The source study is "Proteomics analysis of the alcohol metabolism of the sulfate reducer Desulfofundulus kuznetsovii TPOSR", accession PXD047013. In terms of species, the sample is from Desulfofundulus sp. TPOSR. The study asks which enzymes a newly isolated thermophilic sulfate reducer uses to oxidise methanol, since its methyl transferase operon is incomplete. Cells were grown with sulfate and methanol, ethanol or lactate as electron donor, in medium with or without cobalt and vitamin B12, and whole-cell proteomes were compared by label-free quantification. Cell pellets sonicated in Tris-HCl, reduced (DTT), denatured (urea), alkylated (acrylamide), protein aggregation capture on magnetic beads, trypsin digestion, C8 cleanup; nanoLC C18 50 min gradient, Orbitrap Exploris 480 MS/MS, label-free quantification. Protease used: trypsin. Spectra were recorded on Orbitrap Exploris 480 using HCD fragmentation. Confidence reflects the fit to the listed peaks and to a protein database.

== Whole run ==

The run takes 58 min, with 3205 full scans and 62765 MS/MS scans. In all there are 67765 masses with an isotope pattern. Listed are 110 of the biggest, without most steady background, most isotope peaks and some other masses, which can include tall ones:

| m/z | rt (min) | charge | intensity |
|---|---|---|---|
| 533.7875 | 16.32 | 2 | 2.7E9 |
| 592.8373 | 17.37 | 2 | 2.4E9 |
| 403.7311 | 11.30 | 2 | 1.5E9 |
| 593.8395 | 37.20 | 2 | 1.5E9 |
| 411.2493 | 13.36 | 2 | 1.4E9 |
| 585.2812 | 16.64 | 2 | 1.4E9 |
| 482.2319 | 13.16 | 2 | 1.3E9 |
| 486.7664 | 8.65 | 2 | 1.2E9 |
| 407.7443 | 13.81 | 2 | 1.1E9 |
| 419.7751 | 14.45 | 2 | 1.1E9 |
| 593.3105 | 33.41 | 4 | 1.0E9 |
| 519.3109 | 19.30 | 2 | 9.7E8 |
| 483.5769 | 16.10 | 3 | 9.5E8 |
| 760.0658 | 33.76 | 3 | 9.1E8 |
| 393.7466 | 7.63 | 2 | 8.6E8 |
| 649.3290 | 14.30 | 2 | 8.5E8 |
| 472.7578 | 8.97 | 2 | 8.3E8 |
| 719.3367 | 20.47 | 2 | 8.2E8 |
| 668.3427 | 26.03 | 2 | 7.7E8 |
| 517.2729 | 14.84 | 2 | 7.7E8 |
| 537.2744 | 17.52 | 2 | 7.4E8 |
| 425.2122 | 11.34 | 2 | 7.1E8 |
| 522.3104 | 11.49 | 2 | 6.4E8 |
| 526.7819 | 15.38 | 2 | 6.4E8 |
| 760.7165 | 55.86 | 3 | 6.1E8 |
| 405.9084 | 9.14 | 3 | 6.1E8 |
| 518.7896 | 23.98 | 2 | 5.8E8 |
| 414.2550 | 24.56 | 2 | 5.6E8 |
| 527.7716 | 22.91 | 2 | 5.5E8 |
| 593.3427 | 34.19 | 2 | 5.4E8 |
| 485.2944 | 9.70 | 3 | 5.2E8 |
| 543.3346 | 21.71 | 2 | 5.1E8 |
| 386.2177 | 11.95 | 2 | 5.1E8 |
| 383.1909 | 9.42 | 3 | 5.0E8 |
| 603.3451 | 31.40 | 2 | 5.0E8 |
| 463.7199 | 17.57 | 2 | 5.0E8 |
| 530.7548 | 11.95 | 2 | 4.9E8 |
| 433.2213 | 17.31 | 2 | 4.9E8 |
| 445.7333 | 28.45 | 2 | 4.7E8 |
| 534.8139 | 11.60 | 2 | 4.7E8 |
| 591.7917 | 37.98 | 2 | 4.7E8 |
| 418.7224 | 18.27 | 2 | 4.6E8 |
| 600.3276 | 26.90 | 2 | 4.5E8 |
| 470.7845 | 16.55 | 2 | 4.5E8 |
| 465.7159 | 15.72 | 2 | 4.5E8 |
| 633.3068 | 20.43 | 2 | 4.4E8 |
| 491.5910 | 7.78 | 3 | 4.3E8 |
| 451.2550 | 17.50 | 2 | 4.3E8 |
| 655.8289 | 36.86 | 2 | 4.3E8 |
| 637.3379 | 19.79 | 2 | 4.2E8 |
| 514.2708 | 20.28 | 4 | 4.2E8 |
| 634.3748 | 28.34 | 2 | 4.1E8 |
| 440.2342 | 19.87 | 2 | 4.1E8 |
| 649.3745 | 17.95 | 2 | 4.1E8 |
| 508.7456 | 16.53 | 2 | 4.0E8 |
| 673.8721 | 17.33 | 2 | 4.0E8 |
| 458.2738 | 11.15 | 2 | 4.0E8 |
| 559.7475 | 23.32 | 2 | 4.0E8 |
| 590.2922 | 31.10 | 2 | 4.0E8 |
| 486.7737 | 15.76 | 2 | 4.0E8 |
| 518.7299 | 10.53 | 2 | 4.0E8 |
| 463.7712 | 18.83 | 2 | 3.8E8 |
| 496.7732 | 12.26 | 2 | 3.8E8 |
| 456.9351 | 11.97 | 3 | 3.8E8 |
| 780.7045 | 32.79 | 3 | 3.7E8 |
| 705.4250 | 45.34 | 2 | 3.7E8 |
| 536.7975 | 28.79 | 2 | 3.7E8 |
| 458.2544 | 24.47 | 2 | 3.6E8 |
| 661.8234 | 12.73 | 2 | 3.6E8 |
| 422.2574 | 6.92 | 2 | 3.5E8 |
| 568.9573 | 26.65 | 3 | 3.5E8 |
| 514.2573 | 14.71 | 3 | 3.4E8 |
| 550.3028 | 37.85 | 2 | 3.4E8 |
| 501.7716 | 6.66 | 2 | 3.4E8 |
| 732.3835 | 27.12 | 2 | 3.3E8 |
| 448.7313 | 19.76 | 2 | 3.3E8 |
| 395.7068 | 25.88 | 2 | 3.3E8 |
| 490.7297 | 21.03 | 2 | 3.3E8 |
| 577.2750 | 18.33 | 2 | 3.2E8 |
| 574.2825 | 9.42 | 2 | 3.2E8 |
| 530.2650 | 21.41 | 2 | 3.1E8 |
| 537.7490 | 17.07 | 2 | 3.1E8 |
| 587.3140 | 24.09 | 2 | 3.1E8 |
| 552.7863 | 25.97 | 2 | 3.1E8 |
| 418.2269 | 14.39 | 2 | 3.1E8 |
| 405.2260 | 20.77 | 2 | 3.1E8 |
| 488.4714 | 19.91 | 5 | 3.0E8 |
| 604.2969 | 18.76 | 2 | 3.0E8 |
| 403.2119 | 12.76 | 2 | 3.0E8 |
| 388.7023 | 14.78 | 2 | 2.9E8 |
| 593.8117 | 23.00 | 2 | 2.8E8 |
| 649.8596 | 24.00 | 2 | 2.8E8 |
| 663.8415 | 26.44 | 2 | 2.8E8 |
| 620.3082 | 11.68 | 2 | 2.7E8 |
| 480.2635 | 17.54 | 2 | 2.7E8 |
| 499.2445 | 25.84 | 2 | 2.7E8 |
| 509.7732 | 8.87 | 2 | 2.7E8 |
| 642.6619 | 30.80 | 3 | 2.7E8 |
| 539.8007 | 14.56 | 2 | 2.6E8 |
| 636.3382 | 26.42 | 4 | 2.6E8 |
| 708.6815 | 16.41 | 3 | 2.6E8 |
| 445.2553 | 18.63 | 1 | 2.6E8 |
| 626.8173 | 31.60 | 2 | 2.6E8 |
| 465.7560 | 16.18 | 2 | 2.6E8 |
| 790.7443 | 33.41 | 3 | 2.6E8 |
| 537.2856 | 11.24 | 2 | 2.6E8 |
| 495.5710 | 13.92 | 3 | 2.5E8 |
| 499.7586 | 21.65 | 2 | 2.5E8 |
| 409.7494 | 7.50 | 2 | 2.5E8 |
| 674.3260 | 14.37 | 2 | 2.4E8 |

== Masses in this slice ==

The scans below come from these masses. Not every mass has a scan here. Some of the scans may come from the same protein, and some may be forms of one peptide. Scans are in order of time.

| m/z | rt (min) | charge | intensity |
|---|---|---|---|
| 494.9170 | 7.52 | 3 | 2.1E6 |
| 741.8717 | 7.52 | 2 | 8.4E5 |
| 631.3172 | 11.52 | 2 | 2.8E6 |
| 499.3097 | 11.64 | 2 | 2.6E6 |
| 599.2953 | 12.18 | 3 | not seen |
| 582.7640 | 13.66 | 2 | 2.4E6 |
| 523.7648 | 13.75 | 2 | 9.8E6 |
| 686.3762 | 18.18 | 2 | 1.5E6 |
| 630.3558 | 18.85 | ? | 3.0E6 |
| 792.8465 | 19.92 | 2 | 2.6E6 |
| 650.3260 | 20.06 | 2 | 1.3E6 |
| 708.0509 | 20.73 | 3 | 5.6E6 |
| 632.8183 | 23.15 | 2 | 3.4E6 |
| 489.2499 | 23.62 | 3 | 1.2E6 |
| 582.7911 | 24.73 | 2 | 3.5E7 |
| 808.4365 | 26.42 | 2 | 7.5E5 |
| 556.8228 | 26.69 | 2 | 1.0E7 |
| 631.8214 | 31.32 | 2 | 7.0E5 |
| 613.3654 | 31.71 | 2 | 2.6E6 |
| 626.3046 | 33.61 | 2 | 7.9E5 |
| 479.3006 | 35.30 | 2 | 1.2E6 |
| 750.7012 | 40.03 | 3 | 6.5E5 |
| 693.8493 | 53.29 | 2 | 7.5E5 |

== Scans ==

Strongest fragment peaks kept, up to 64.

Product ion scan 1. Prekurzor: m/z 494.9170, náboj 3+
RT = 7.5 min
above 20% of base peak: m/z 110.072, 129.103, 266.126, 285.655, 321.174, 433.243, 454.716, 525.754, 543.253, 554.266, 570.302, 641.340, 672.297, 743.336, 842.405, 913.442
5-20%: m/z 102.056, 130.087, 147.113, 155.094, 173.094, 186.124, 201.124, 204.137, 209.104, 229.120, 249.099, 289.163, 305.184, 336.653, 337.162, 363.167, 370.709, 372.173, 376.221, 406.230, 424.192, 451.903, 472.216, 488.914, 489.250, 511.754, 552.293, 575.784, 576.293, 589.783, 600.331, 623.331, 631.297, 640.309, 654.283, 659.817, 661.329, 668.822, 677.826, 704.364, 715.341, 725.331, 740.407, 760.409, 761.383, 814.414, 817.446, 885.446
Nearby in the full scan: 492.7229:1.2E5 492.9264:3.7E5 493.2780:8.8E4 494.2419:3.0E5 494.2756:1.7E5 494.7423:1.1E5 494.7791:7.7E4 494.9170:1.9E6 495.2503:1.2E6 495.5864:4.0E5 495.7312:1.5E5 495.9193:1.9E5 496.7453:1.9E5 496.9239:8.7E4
Fragment matches:
147.113  y1+
204.137  y2+
305.184  y3+
376.221  y4+
433.243  y5+
570.302  y6+
285.655  y6++
641.340  y7+
321.174  y7++
740.407  y8+
370.709  y8++
406.230  y9++
451.903  y14+++
472.216  b4+
543.253  b5+
672.297  b6+
336.653  b6++
743.336  b7+
372.173  b7++
842.405  b8+
913.442  b9+
525.754  b10++
554.266  b11++
589.783  b12++
640.309  b13++
668.822  b14++
129.103  y1-H2O+
130.087  y1-NH3+
186.124  y2-H2O+
552.293  y6-H2O+
623.331  y7-H2O+
654.283  b6-H2O+
725.331  b7-H2O+
363.167  b7-H2O++
631.297  b13-H2O++
659.817  b14-H2O++
102.056  a1+
715.341  a7+
814.414  a8+
885.446  a9+
488.914  p-H2O+++
173.094  internal AT
209.104  internal AH
266.126  internal AHG
337.162  internal AHGA
110.072  imm(H)
489.250  p-H2O+++ isotope
ID: EREGAEAVAHGATGK, probability 99%
From: Argininosuccinate synthase (argG, A0A1M6J1U4, Desulfofundulus thermosubterraneus)

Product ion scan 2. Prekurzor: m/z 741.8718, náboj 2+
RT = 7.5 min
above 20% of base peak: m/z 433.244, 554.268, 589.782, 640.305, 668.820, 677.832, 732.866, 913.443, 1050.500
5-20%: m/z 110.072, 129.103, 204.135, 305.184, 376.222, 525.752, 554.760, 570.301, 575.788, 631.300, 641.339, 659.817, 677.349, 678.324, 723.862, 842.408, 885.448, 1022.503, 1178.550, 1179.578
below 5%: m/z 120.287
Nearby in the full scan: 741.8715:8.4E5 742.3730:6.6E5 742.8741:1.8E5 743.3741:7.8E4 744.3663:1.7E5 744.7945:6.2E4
Same neutral mass as scan 1, in a different charge state and at about the same time. Shared peaks include scan 1's b13++, b14++, y2+, y3+, y4+, y5+, y6+ and y7+.
Fragment matches:
204.135  y2+
305.184  y3+
376.222  y4+
433.244  y5+
570.301  y6+
641.339  y7+
677.349  y14++
842.408  b8+
913.443  b9+
1050.500  b10+
525.752  b10++
554.268  b11++
1178.550  b12+
589.782  b12++
640.305  b13++
668.820  b14++
129.103  y1-H2O+
1179.578  y13-H2O+
631.300  b13-H2O++
659.817  b14-H2O++
885.448  a9+
1022.503  a10+
732.866  p-H2O++
110.072  imm(H)
ID: EREGAEAVAHGATGK, probability 99%
From: Argininosuccinate synthase (argG, A0A1M6J1U4, Desulfofundulus thermosubterraneus)

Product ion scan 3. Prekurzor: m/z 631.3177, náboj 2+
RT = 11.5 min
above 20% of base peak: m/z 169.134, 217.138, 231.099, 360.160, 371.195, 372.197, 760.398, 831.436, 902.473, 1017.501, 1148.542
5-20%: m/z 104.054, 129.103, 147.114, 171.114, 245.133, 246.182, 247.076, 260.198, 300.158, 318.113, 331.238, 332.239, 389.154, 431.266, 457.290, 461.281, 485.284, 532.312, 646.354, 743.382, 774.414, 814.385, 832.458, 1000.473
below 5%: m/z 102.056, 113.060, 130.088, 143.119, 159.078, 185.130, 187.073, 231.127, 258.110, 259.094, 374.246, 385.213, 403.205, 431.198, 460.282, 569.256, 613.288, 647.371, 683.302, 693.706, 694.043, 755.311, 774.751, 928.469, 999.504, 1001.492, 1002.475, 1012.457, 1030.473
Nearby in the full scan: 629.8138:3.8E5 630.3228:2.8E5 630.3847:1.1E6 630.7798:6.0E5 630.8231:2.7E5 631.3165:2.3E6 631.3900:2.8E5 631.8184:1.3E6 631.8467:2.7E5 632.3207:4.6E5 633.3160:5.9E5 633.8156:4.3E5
Fragment matches:
147.114  y1+
246.182  y2+
374.246  y4+
431.266  y5+
532.312  y6+
646.354  y7+
760.398  y8+
831.436  y9+
902.473  y10+
1017.501  y11+
1148.542  y12+
245.133  b2+
360.160  b3+
431.198  b4+
129.103  y1-H2O+
130.088  y1-NH3+
1000.473  y11-NH3+
217.138  a2+
403.205  a4+
143.119  internal AV-CO
159.078  internal TG
171.114  internal AV
187.073  internal DA
247.076  internal MD
258.110  internal DAA
318.113  internal MDA
389.154  internal MDAA
104.054  imm(M)
ID: IMDAANNTGGAVK, probability 99%
From: Small ribosomal subunit protein uS7 (rpsG, A0A1M6LYQ8, Desulfofundulus thermosubterraneus)

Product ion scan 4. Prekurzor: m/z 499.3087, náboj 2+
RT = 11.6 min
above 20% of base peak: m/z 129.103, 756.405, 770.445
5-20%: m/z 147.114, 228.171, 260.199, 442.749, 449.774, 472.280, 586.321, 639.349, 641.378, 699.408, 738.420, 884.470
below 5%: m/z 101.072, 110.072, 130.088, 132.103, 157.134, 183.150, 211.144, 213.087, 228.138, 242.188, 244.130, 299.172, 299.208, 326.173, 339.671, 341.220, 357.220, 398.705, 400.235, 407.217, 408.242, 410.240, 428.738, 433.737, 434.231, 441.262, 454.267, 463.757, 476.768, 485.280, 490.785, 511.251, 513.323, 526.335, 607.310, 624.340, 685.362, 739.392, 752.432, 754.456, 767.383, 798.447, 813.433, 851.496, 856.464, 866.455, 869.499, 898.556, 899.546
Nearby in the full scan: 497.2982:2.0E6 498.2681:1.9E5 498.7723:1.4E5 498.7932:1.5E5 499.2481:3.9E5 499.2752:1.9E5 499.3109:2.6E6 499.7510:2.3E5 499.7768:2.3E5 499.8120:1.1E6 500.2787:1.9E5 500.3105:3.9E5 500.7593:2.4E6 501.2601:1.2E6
Fragment matches:
147.114  y1+
260.199  y2+
472.280  y4+
586.321  y5+
699.408  y6+
770.445  y7+
449.774  y8++
228.171  b2+
299.208  b3+
526.335  b5+
738.420  b7+
851.496  b8+
129.103  y1-H2O+
130.088  y1-NH3+
242.188  y2-H2O+
454.267  y4-H2O+
752.432  y7-H2O+
441.262  y8-NH3++
211.144  b2-NH3+
299.172  internal ALN
326.173  internal PDL
ID: VKALNPDLK, probability 99%
From: Argininosuccinate synthase (argG, A0A1M6J1U4, Desulfofundulus thermosubterraneus)

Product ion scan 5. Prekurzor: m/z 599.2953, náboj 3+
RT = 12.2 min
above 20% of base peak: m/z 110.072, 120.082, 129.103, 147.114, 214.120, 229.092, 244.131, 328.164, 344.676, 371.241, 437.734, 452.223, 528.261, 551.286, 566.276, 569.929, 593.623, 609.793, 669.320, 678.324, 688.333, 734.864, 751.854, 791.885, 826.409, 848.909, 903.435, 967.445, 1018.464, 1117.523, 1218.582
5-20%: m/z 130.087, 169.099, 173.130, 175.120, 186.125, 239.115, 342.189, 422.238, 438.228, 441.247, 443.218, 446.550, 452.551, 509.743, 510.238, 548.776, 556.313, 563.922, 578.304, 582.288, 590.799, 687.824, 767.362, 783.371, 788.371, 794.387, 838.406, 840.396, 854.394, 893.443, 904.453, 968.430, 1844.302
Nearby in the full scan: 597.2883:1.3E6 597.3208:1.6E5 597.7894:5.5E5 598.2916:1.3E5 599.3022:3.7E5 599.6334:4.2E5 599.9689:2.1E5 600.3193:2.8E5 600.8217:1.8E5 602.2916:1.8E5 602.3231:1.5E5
Fragment matches:
147.114  y1+
422.238  y4+
551.286  y5+
688.333  y6+
344.676  y6++
903.435  y9+
452.223  y9++
1018.464  y10+
509.743  y10++
1117.523  y11+
1218.582  y12+
609.793  y12++
678.324  y13++
734.864  y14++
791.885  y15++
528.261  y15+++
848.909  y16++
566.276  y16+++
214.120  b2+
328.164  b3+
441.247  b4+
578.304  b5+
893.443  b8+
687.824  b13++
751.854  b15++
129.103  y1-H2O+
130.087  y1-NH3+
443.218  y9-H2O++
669.320  y13-H2O++
783.371  y15-NH3++
840.396  y16-NH3++
438.228  b8-H2O++
186.125  a2+
593.623  p-NH3+++
229.092  internal NN
239.115  internal HT
110.072  imm(H)
120.082  imm(F)
ID: VNNIHTVDGGTHEAGFK, probability 90%
From: DNA gyrase subunit B (gyrB, A0A1M6D121, Desulfofundulus thermosubterraneus)

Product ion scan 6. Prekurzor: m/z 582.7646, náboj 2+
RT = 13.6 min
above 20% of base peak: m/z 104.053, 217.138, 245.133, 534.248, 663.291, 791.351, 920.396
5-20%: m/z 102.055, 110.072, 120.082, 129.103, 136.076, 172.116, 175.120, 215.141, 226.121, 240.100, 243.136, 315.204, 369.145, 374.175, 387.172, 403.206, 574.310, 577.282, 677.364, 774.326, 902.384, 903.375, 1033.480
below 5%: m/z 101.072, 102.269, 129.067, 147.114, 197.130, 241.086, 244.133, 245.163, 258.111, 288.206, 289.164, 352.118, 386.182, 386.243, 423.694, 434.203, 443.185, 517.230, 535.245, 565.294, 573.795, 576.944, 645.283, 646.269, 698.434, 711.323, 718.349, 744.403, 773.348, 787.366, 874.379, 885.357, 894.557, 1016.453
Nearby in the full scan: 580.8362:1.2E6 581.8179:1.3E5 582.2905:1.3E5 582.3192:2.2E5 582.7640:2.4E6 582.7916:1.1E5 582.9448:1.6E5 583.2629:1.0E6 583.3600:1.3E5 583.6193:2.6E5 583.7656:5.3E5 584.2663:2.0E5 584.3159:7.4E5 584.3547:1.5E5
Fragment matches:
175.120  y1+
289.164  y2+
403.206  y3+
534.248  y4+
663.291  y5+
791.351  y6+
920.396  y7+
1033.480  y8+
245.133  b2+
374.175  b3+
386.182  y3-NH3+
645.283  y5-H2O+
646.269  y5-NH3+
773.348  y6-H2O+
774.326  y6-NH3+
387.172  y6-H2O++
902.384  y7-H2O+
903.375  y7-NH3+
1016.453  y8-NH3+
217.138  a2+
215.141  internal LE-CO
240.100  internal EQ-H2O
243.136  internal LE
258.111  internal EQ
101.072  imm(Q)
102.055  imm(E)
104.053  imm(M)
ID: MLEQEMNNR, probability 99%
From: DNA gyrase subunit B (gyrB, A0A1M6D121, Desulfofundulus thermosubterraneus)

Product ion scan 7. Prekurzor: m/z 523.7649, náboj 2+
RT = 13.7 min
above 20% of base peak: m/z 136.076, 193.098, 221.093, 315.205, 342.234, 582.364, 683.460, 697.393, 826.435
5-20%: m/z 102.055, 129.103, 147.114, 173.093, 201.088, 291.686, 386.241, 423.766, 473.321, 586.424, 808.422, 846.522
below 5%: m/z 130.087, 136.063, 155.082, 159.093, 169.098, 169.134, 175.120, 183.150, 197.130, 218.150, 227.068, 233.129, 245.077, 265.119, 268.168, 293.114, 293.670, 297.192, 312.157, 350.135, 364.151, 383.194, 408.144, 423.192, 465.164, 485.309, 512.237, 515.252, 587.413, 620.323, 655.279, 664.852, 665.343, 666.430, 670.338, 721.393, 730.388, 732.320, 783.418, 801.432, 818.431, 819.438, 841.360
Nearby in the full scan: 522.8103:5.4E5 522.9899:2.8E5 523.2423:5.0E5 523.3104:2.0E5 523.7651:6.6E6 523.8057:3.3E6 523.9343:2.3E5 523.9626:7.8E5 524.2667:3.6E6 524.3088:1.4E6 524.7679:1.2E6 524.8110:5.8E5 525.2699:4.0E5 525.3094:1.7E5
Fragment matches:
147.114  y1+
218.150  y2+
315.205  y3+
386.241  y4+
485.309  y5+
582.364  y6+
291.686  y6++
697.393  y7+
826.435  y8+
221.093  b2+
350.135  b3+
465.164  b4+
732.320  b7+
129.103  y1-H2O+
130.087  y1-NH3+
297.192  y3-H2O+
808.422  y8-H2O+
193.098  a2+
515.252  p-NH3++
169.098  internal AP
169.134  internal PV-CO
197.130  internal PV
227.068  internal ED-H2O
245.077  internal ED
265.119  internal YE-CO
268.168  internal PVA
293.114  internal YE
312.157  internal DPV
383.194  internal DPVA
408.144  internal YED
102.055  imm(E)
136.076  imm(Y)
ID: GYEDPVAPAK, probability 99%
From: Large ribosomal subunit protein uL10 (rplJ, A0A1M6LZF4, Desulfofundulus thermosubterraneus)

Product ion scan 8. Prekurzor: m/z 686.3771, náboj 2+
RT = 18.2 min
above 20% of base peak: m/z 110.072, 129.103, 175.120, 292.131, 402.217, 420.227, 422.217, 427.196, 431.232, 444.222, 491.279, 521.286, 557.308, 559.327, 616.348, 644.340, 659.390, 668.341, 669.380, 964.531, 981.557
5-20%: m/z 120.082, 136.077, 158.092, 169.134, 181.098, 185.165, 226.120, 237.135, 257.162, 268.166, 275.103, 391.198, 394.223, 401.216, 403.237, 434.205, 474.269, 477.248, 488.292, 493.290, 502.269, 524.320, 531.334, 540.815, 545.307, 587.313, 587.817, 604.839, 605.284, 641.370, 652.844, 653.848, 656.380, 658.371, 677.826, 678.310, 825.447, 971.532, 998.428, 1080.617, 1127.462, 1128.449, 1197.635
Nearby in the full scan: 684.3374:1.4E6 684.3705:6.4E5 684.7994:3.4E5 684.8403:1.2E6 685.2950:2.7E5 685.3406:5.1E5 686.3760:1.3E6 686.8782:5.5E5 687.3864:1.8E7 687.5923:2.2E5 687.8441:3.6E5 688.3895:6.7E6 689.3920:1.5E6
Fragment matches:
175.120  y1+
401.216  y3+
557.308  y4+
656.380  y5+
981.557  y8+
491.279  y8++
1080.617  y9+
540.815  y9++
604.839  y10++
292.131  b2+
391.198  b3+
587.313  b5+
971.532  b8+
1197.635  b10+
158.092  y1-NH3+
964.531  y8-NH3+
275.103  b2-NH3+
559.327  a5+
136.077  imm(Y)
ID: YQVPVEVRPER, probability 99%
From: Small ribosomal subunit protein uS7 (rpsG, A0A1M6LYQ8, Desulfofundulus thermosubterraneus)

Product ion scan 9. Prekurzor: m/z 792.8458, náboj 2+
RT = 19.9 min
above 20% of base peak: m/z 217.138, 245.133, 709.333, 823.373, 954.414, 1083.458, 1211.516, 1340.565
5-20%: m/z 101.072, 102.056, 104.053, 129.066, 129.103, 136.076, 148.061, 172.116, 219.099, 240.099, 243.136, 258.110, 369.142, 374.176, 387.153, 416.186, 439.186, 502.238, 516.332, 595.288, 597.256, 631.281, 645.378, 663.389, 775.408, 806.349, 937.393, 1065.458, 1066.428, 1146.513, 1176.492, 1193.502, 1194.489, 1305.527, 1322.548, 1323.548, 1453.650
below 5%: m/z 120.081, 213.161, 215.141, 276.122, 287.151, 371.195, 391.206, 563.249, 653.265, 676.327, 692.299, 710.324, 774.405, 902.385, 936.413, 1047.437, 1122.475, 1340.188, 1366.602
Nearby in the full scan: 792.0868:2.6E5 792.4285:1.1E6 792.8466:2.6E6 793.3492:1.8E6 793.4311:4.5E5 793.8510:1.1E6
Compared with scan 6, the neutral mass is about 420.16 Da heavier. Shared peaks include that scan's b2+ and b3+. Shifted by that mass: that scan's y1+ to 595.288 (y5+ here), y2+ to 709.333 (y6+ here), y3+ to 823.373 (y7+ here), y4+ to 954.414 (y8+ here), y5+ to 1083.458 (y9+ here).
Fragment matches:
148.061  y1+
219.099  y2+
276.122  y3+
439.186  y4+
595.288  y5+
709.333  y6+
823.373  y7+
954.414  y8+
1083.458  y9+
1211.516  y10+
1340.565  y11+
1453.650  y12+
245.133  b2+
374.176  b3+
502.238  b4+
631.281  b5+
1146.513  b9+
1366.602  b11+
258.110  y3-H2O+
692.299  y6-NH3+
806.349  y7-NH3+
936.413  y8-H2O+
937.393  y8-NH3+
1065.458  y9-H2O+
1066.428  y9-NH3+
1193.502  y10-H2O+
1194.489  y10-NH3+
597.256  y10-H2O++
1322.548  y11-H2O+
1323.548  y11-NH3+
710.324  b12-H2O++
217.138  a2+
129.066  internal GA
215.141  internal LE-CO
243.136  internal LE
369.142  internal EQE-H2O
371.195  internal LEQ
387.153  internal EQE
101.072  imm(Q)
102.056  imm(E)
104.053  imm(M)
136.076  imm(Y)
ID: MLEQEMNNRYGAE, probability 99%
From: DNA gyrase subunit B (gyrB, A0A1M6D121, Desulfofundulus thermosubterraneus)

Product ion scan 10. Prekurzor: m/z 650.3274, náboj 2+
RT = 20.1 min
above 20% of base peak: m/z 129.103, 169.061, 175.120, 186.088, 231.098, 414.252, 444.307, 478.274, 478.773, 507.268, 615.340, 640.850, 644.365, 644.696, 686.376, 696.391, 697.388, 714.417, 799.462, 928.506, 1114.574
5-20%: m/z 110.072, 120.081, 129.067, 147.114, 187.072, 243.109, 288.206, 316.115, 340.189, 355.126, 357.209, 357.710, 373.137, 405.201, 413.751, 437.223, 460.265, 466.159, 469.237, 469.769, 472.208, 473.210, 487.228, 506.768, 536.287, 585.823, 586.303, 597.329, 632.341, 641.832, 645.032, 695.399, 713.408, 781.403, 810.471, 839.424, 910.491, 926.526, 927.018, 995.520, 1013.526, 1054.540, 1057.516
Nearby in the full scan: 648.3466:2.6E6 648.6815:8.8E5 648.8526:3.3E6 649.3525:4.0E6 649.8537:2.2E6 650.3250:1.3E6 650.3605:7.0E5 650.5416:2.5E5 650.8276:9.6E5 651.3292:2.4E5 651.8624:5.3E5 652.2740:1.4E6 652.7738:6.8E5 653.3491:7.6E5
Fragment matches:
147.114  y1+
405.201  y3+
615.340  y5+
686.376  y6+
799.462  y7+
928.506  y8+
1114.574  y10+
186.088  b2+
243.109  b3+
129.103  y1-H2O+
597.329  y5-H2O+
910.491  y8-H2O+
169.061  b2-NH3+
355.126  b4-NH3+
316.115  internal GEE
340.189  internal PLE
ID: GQGEELAPLEEK, probability 99%
From: Argininosuccinate synthase (argG, A0A1M6J1U4, Desulfofundulus thermosubterraneus)

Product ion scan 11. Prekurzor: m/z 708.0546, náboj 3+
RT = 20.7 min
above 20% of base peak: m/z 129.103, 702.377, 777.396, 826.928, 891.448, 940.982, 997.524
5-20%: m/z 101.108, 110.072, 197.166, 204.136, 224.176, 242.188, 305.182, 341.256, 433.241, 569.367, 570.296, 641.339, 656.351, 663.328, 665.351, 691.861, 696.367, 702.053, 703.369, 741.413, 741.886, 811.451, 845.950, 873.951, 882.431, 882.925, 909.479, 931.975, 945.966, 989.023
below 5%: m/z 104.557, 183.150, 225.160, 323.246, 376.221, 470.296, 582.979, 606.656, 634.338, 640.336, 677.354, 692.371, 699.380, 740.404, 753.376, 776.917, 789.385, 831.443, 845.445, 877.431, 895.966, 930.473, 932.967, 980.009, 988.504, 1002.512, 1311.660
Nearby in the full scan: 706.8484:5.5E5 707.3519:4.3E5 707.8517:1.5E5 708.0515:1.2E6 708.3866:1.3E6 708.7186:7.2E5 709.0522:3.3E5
Compared with scan 1, the neutral mass is about 639.41 Da heavier. Recurring here: that scan's y2+, y3+, y4+, y5+, y6+, y7+ and y8+. Moved by the same mass, divided by the ion's charge: scan 1's b6++ to 656.351 (b12++ here), b10++ to 845.445 (b16++ here), b12++ to 909.479 (b18++ here).
Fragment matches:
204.136  y2+
305.182  y3+
376.221  y4+
433.241  y5+
570.296  y6+
641.339  y7+
740.404  y8+
811.451  y9+
677.354  y14++
777.396  y16++
826.928  y17++
891.448  y18++
940.982  y19++
997.524  y20++
665.351  y20+++
242.188  b2+
341.256  b3+
470.296  b4+
569.367  b5+
656.351  b12++
691.861  b13++
741.413  b14++
776.917  b15++
845.445  b16++
873.951  b17++
909.479  b18++
988.504  b20++
129.103  y1-H2O+
882.431  y18-H2O++
882.925  y18-NH3++
931.975  y19-H2O++
989.023  y20-NH3++
224.176  b2-H2O+
225.160  b2-NH3+
323.246  b3-H2O+
980.009  b20-NH3++
101.108  a1+
702.053  p-H2O+++
702.377  p-NH3+++
110.072  imm(H)
845.950  b16++ isotope
ID: KLVEVAEREGAEAVAHGATGK, probability 90%
From: Argininosuccinate synthase (argG, A0A1M6J1U4, Desulfofundulus thermosubterraneus)

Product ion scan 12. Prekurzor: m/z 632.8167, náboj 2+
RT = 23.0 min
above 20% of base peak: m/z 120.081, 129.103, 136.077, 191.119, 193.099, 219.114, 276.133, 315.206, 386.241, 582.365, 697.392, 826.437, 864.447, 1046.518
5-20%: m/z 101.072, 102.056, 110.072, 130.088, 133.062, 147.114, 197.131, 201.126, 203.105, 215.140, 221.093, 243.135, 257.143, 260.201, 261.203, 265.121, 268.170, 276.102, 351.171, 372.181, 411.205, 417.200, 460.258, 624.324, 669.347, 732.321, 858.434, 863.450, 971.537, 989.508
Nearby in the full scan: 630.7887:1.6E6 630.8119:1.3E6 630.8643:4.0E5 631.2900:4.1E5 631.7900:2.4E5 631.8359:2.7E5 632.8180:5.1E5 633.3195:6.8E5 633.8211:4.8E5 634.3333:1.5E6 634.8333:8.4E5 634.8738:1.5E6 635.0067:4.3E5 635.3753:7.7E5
Against scan 7, this peptide measures about 218.10 Da heavier. Recurring here: scan 7's y1+, y3+, y4+, y6+, y7+ and y8+.
Fragment matches:
147.114  y1+
315.206  y3+
386.241  y4+
582.365  y6+
697.392  y7+
826.437  y8+
989.508  y9+
1046.518  y10+
219.114  b2+
276.133  b3+
129.103  y1-H2O+
130.088  y1-NH3+
201.126  y2-NH3+
191.119  a2+
193.099  internal GY-CO
197.131  internal PV
221.093  internal GY
102.056  imm(E)
120.081  imm(F)
136.077  imm(Y)
ID: AFGYEDPVAPAK, probability 99%
From: Large ribosomal subunit protein uL10 (rplJ, A0A1M6LZF4, Desulfofundulus thermosubterraneus)

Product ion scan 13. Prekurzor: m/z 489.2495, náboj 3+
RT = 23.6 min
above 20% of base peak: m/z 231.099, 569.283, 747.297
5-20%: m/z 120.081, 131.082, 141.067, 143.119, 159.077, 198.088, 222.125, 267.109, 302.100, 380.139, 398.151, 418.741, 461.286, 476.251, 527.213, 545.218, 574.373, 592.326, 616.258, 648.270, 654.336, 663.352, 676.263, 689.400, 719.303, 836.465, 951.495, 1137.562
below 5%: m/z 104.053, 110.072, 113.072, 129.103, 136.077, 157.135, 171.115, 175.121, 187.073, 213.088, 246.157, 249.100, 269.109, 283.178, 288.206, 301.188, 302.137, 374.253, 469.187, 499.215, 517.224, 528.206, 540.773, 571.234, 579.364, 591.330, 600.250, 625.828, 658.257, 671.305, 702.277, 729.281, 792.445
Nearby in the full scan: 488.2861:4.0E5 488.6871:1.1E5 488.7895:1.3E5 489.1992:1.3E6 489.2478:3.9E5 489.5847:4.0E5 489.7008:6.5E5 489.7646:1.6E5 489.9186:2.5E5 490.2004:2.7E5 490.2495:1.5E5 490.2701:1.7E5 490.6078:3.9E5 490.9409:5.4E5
Fragment matches:
175.121  y1+
246.157  y2+
374.253  y3+
461.286  y4+
574.373  y5+
689.400  y6+
836.465  y7+
418.741  y7++
951.495  y8+
476.251  y8++
540.773  y9++
1137.562  y10+
569.283  y10++
625.828  y11++
654.336  y12++
159.077  b2+
141.067  b2-H2O+
198.088  b3-H2O+
131.082  a2+
302.100  internal GED
120.081  imm(F)
ID: GTGIGEDFDISKAR, probability 50% or GTGIGEDFDLSKAR, probability 50%
These differ only by I and L, which have the same mass.
From: DNA gyrase subunit B (gyrB, A0A1M6D121, Desulfofundulus thermosubterraneus)

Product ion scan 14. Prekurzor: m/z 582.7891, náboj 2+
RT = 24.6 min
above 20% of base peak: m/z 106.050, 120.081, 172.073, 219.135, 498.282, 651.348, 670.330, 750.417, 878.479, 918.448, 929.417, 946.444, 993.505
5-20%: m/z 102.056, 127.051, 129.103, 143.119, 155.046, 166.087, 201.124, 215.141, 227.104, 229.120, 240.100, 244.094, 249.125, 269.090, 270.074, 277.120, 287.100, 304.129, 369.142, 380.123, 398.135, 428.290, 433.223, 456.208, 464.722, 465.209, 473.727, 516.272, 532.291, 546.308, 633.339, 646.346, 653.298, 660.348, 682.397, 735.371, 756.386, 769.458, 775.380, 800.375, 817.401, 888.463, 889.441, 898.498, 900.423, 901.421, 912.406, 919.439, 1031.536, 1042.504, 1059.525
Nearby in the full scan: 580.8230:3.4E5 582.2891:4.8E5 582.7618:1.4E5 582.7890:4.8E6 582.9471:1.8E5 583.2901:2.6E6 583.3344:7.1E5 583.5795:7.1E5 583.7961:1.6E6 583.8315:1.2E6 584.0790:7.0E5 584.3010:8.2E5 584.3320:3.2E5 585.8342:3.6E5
Fragment matches:
106.050  y1+
219.135  y2+
651.348  y5+
750.417  y6+
878.479  y7+
993.505  y8+
172.073  b2+
287.100  b3+
670.330  b6+
817.401  b7+
946.444  b8+
473.727  b8++
1059.525  b9+
201.124  y2-H2O+
633.339  y5-H2O+
155.046  b2-NH3+
269.090  b3-H2O+
270.074  b3-NH3+
398.135  b4-NH3+
653.298  b6-NH3+
800.375  b7-NH3+
929.417  b8-NH3+
464.722  b8-H2O++
465.209  b8-NH3++
1042.504  b9-NH3+
918.448  a8+
1031.536  a9+
244.094  internal DQ
249.125  internal FE-CO
277.120  internal FE
433.223  internal RFE
532.291  internal VRFE
546.308  internal RFEL
102.056  imm(E)
120.081  imm(F)
ID: GNDQVRFELS, probability 99%
From: Argininosuccinate synthase (argG, A0A1M6J1U4, Desulfofundulus thermosubterraneus)

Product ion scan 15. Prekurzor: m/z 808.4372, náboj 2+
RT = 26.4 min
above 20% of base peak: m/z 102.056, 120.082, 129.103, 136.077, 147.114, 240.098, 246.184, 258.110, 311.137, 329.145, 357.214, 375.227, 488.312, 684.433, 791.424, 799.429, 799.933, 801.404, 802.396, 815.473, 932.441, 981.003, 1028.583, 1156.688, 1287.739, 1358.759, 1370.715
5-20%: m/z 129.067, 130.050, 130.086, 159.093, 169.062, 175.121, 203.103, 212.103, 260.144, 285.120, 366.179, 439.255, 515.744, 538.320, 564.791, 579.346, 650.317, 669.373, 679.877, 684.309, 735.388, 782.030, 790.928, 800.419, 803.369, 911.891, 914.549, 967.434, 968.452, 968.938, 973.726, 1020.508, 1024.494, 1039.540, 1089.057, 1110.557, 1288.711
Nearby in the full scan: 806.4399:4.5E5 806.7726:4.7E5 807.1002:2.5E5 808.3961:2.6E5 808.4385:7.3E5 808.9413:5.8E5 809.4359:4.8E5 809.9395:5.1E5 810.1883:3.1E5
Fragment matches:
147.114  y1+
246.184  y2+
375.227  y3+
488.312  y4+
684.433  y6+
815.473  y7+
914.549  y8+
1028.583  y9+
1156.688  y10+
1287.739  y11+
1358.759  y12+
679.877  y12++
258.110  b2+
329.145  b3+
801.404  b7+
932.441  b8+
564.791  b10++
1370.715  b12+
735.388  b13++
129.103  y1-H2O+
130.086  y1-NH3+
357.214  y3-H2O+
240.098  b2-H2O+
311.137  b3-H2O+
684.309  b6-H2O+
1110.557  b10-H2O+
102.056  a1+
799.429  p-H2O++
799.933  p-NH3++
260.144  internal MK
ID: EQAMKNVMPVLEVK, probability 99%
From: Small ribosomal subunit protein uS7 (rpsG, A0A1M6LYQ8, Desulfofundulus thermosubterraneus)

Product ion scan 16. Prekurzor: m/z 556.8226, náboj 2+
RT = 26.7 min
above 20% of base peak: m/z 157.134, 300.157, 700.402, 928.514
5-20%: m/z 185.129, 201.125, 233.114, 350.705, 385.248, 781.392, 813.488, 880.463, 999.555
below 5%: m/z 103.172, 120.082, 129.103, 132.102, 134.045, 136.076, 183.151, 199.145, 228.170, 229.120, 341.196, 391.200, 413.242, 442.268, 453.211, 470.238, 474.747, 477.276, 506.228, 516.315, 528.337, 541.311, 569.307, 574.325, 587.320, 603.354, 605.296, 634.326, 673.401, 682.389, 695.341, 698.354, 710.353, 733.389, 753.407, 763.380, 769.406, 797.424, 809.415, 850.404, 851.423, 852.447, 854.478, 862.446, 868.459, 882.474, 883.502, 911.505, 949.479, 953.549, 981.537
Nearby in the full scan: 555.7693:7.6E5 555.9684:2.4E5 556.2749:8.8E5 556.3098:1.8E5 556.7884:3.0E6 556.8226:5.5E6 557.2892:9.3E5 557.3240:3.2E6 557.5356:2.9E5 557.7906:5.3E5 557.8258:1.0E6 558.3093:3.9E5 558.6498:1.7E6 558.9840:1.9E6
Fragment matches:
132.102  y1+
516.315  y4+
603.354  y5+
700.402  y6+
350.705  y6++
813.488  y7+
928.514  y8+
999.555  y9+
185.129  b2+
300.157  b3+
413.242  b4+
882.474  b8+
981.537  b9+
682.389  y6-H2O+
157.134  a2+
385.248  a4+
854.478  a8+
953.549  a9+
201.125  internal DL-CO
229.120  internal DL
341.196  internal PSR
470.238  internal PSRE
569.307  internal PSREV
ID: LADLPSREVL, probability 99%
From: Large ribosomal subunit protein uL10 (rplJ, A0A1M6LZF4, Desulfofundulus thermosubterraneus)

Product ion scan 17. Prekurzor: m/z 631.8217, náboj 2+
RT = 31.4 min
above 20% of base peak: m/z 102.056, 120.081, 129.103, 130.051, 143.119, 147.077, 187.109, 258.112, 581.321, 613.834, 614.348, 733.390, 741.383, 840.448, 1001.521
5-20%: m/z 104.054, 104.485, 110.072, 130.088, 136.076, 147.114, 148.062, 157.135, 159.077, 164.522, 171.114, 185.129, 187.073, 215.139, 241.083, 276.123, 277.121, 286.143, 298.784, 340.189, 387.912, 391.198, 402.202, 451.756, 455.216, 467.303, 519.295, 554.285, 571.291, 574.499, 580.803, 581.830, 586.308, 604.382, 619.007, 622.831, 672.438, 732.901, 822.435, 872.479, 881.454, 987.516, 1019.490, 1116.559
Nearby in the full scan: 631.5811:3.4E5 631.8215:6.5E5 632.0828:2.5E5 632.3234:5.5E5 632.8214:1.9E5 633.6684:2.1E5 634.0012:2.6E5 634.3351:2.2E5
Fragment matches:
147.077  y1+
276.123  y2+
159.077  b2+
402.202  b4+
741.383  b7+
840.448  b8+
987.516  b9+
1116.559  b10+
130.051  y1-NH3+
258.112  y2-H2O+
822.435  b8-H2O+
340.189  internal PLE
455.216  internal DPLE
102.056  imm(E)
120.081  imm(F)
ID: TGKDPLEVFEQ, probability 99%
From: Small ribosomal subunit protein uS7 (rpsG, A0A1M6LYQ8, Desulfofundulus thermosubterraneus)

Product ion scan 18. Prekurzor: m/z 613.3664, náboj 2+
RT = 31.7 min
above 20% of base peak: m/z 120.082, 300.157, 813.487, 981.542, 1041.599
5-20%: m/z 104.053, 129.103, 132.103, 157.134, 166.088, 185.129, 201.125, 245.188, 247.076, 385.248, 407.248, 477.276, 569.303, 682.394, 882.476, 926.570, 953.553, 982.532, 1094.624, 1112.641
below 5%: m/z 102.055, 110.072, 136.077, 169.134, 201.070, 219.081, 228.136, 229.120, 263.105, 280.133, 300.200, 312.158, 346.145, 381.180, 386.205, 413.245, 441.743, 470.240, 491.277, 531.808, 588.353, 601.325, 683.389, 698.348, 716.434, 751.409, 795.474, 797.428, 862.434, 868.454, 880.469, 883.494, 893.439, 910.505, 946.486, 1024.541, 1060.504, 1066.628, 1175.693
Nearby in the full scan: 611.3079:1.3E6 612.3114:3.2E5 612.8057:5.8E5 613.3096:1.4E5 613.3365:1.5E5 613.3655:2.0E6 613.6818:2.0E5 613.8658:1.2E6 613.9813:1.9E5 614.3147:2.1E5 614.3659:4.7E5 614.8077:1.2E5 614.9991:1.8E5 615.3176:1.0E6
Against scan 16, this peptide measures about 113.09 Da heavier. Shared peaks include scan 16's b2+, b3+, b4+, b8+, b9+ and y1+. Moved by the same mass, divided by the ion's charge: scan 16's y5+ to 716.434 (y6+ here), y6+ to 813.487 (y7+ here), y6++ to 407.248 (y7++ here), y7+ to 926.570 (y8+ here), y8+ to 1041.599 (y9+ here).
Fragment matches:
132.103  y1+
245.188  y2+
716.434  y6+
813.487  y7+
407.248  y7++
926.570  y8+
1041.599  y9+
1112.641  y10+
185.129  b2+
300.157  b3+
413.245  b4+
882.476  b8+
441.743  b8++
981.542  b9+
491.277  b9++
1094.624  b10+
795.474  y7-H2O+
157.134  a2+
385.248  a4+
953.553  a9+
1066.628  a10+
201.125  internal DL-CO
229.120  internal DL
470.240  internal PSRE
569.303  internal PSREV
682.394  internal PSREVL
102.055  imm(E)
ID: LADLPSREVLL, probability 99%
From: Large ribosomal subunit protein uL10 (rplJ, A0A1M6LZF4, Desulfofundulus thermosubterraneus)

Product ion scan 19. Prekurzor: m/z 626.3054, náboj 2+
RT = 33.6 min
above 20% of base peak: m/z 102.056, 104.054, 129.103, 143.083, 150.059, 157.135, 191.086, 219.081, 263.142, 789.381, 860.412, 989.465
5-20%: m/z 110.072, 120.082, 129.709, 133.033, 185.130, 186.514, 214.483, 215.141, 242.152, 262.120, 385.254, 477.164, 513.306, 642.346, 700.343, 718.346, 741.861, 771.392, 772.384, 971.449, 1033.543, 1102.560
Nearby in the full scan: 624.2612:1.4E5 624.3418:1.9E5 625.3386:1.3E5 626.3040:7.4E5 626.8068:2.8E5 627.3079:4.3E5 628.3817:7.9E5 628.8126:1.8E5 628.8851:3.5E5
Fragment matches:
150.059  y1+
263.142  y2+
1033.543  y9+
219.081  b2+
477.164  b4+
718.346  b6+
789.381  b7+
860.412  b8+
989.465  b9+
1102.560  b10+
700.343  b6-H2O+
971.449  b9-H2O+
191.086  a2+
143.083  internal AA
157.135  internal LA-CO
185.130  internal LA
102.056  imm(E)
104.054  imm(M)
ID: SMEEKLAAEIM, probability 99%
From: Small ribosomal subunit protein uS7 (rpsG, A0A1M6LYQ8, Desulfofundulus thermosubterraneus)

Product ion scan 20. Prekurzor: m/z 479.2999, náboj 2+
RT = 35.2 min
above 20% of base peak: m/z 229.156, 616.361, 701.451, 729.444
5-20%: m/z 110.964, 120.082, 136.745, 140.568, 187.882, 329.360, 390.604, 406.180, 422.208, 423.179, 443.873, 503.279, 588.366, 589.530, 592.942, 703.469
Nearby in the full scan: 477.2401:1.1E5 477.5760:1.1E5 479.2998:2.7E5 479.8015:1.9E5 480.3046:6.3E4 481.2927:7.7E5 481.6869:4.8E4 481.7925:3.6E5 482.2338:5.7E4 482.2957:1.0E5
Fragment matches:
229.156  y2+
503.279  b4+
616.361  b5+
729.444  b6+
588.366  a5+
701.451  a6+
120.082  imm(F)
ID: RFQAILPL, probability 65%
From: DNA gyrase subunit B (gyrB, A0A1M6D121, Desulfofundulus thermosubterraneus), if the peptide is right

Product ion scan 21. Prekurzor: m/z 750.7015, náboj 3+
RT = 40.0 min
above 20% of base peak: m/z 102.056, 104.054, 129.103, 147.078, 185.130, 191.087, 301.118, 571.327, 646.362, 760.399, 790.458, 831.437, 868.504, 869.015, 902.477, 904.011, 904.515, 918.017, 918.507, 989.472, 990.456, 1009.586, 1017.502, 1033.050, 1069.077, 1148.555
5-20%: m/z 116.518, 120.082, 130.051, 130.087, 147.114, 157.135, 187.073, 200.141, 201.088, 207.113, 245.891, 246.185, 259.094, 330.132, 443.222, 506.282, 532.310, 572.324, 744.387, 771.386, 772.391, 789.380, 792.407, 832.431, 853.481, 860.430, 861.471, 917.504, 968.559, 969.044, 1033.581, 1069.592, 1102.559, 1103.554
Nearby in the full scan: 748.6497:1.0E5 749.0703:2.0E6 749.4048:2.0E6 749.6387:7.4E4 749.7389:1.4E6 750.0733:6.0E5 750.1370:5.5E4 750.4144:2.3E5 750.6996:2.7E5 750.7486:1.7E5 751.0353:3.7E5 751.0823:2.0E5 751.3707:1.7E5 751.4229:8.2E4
Relative to scan 3, the neutral mass is about 988.46 Da heavier. The peaks in common include that scan's y2+, y6+, y7+, y8+, y9+, y10+, y11+ and y12+.
Fragment matches:
147.114  y1+
246.185  y2+
532.310  y6+
646.362  y7+
760.399  y8+
831.437  y9+
902.477  y10+
1017.502  y11+
1148.555  y12+
789.380  b7+
860.430  b8+
989.472  b9+
1102.559  b10+
129.103  y1-H2O+
130.087  y1-NH3+
443.222  y10-NH3++
771.386  b7-H2O+
191.087  a2+
832.431  a8+
102.056  imm(E)
104.054  imm(M)
1103.554  b10+ isotope
ID: SMEEKLAAEIMDAANNTGGAVK, probability 99%
From: Small ribosomal subunit protein uS7 (rpsG, A0A1M6LYQ8, Desulfofundulus thermosubterraneus)

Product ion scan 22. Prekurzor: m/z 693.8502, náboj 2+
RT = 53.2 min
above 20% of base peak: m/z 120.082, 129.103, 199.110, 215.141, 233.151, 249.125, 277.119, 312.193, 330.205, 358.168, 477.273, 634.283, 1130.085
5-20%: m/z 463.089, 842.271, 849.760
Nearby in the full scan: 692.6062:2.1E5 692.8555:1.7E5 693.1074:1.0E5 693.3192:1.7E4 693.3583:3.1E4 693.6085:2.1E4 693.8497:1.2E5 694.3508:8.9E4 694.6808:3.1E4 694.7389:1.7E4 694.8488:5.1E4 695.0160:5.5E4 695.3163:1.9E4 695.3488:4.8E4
Fragment matches:
233.151  y2+
330.205  y3+
477.273  y4+
277.119  b2+
634.283  b5+
215.141  y2-H2O+
312.193  y3-H2O+
249.125  a2+
199.110  internal PT
120.082  imm(F)
ID: EFVEEYIFPTL, probability 99%
From: Argininosuccinate synthase (argG, A0A1M6J1U4, Desulfofundulus thermosubterraneus)

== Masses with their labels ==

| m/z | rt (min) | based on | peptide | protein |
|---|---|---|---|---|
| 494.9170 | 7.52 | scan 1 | EREGAEAVAHGATGK | argG |
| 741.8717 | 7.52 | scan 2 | EREGAEAVAHGATGK | argG |
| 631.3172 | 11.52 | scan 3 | IMDAANNTGGAVK | rpsG |
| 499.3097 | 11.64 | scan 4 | VKALNPDLK | argG |
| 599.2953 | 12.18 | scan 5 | VNNIHTVDGGTHEAGFK | gyrB |
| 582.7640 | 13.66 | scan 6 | MLEQEMNNR | gyrB |
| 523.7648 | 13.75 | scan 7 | GYEDPVAPAK | rplJ |
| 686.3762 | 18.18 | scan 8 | YQVPVEVRPER | rpsG |
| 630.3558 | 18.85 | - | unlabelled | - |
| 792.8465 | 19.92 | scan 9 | MLEQEMNNRYGAE | gyrB |
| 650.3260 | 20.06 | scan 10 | GQGEELAPLEEK | argG |
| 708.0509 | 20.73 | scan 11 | KLVEVAEREGAEAVAHGATGK | argG |
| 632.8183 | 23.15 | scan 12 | AFGYEDPVAPAK | rplJ |
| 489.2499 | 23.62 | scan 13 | GTGIGEDFDISKAR (I or L uncertain) | gyrB |
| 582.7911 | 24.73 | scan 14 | GNDQVRFELS | argG |
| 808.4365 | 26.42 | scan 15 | EQAMKNVMPVLEVK | rpsG |
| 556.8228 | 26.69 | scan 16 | LADLPSREVL | rplJ |
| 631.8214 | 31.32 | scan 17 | TGKDPLEVFEQ | rpsG |
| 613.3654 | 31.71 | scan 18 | LADLPSREVLL | rplJ |
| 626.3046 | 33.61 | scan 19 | SMEEKLAAEIM | rpsG |
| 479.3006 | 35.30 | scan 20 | RFQAILPL (uncertain) | gyrB, if the peptide is right |
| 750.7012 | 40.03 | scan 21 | SMEEKLAAEIMDAANNTGGAVK | rpsG |
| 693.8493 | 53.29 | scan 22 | EFVEEYIFPTL | argG |

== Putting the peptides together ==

- Scans 1, 2, 4, 10, 11, 14 and 22: 6 peptides of Argininosuccinate synthase (argG, A0A1M6J1U4, Desulfofundulus thermosubterraneus). These scans cover residues 37-48, 65-75 and 99-138 of its 403 residues.
- Scans 3, 8, 15, 17, 19 and 21: 6 peptides of Small ribosomal subunit protein uS7 (rpsG, A0A1M6LYQ8, Desulfofundulus thermosubterraneus). These scans cover residues 54-76, 85-95 and 115-136 of its 156 residues.
- Scans 5, 6, 9 and 13: 4 peptides of DNA gyrase subunit B (gyrB, A0A1M6D121, Desulfofundulus thermosubterraneus). These scans cover residues 1-13, 273-289 and 478-491 of its 636 residues. Scan 20 may belong here too.
- Scans 7, 12, 16 and 18: 4 peptides of Large ribosomal subunit protein uL10 (rplJ, A0A1M6LZF4, Desulfofundulus thermosubterraneus). These scans cover residues 82-93 and 125-135 of its 177 residues.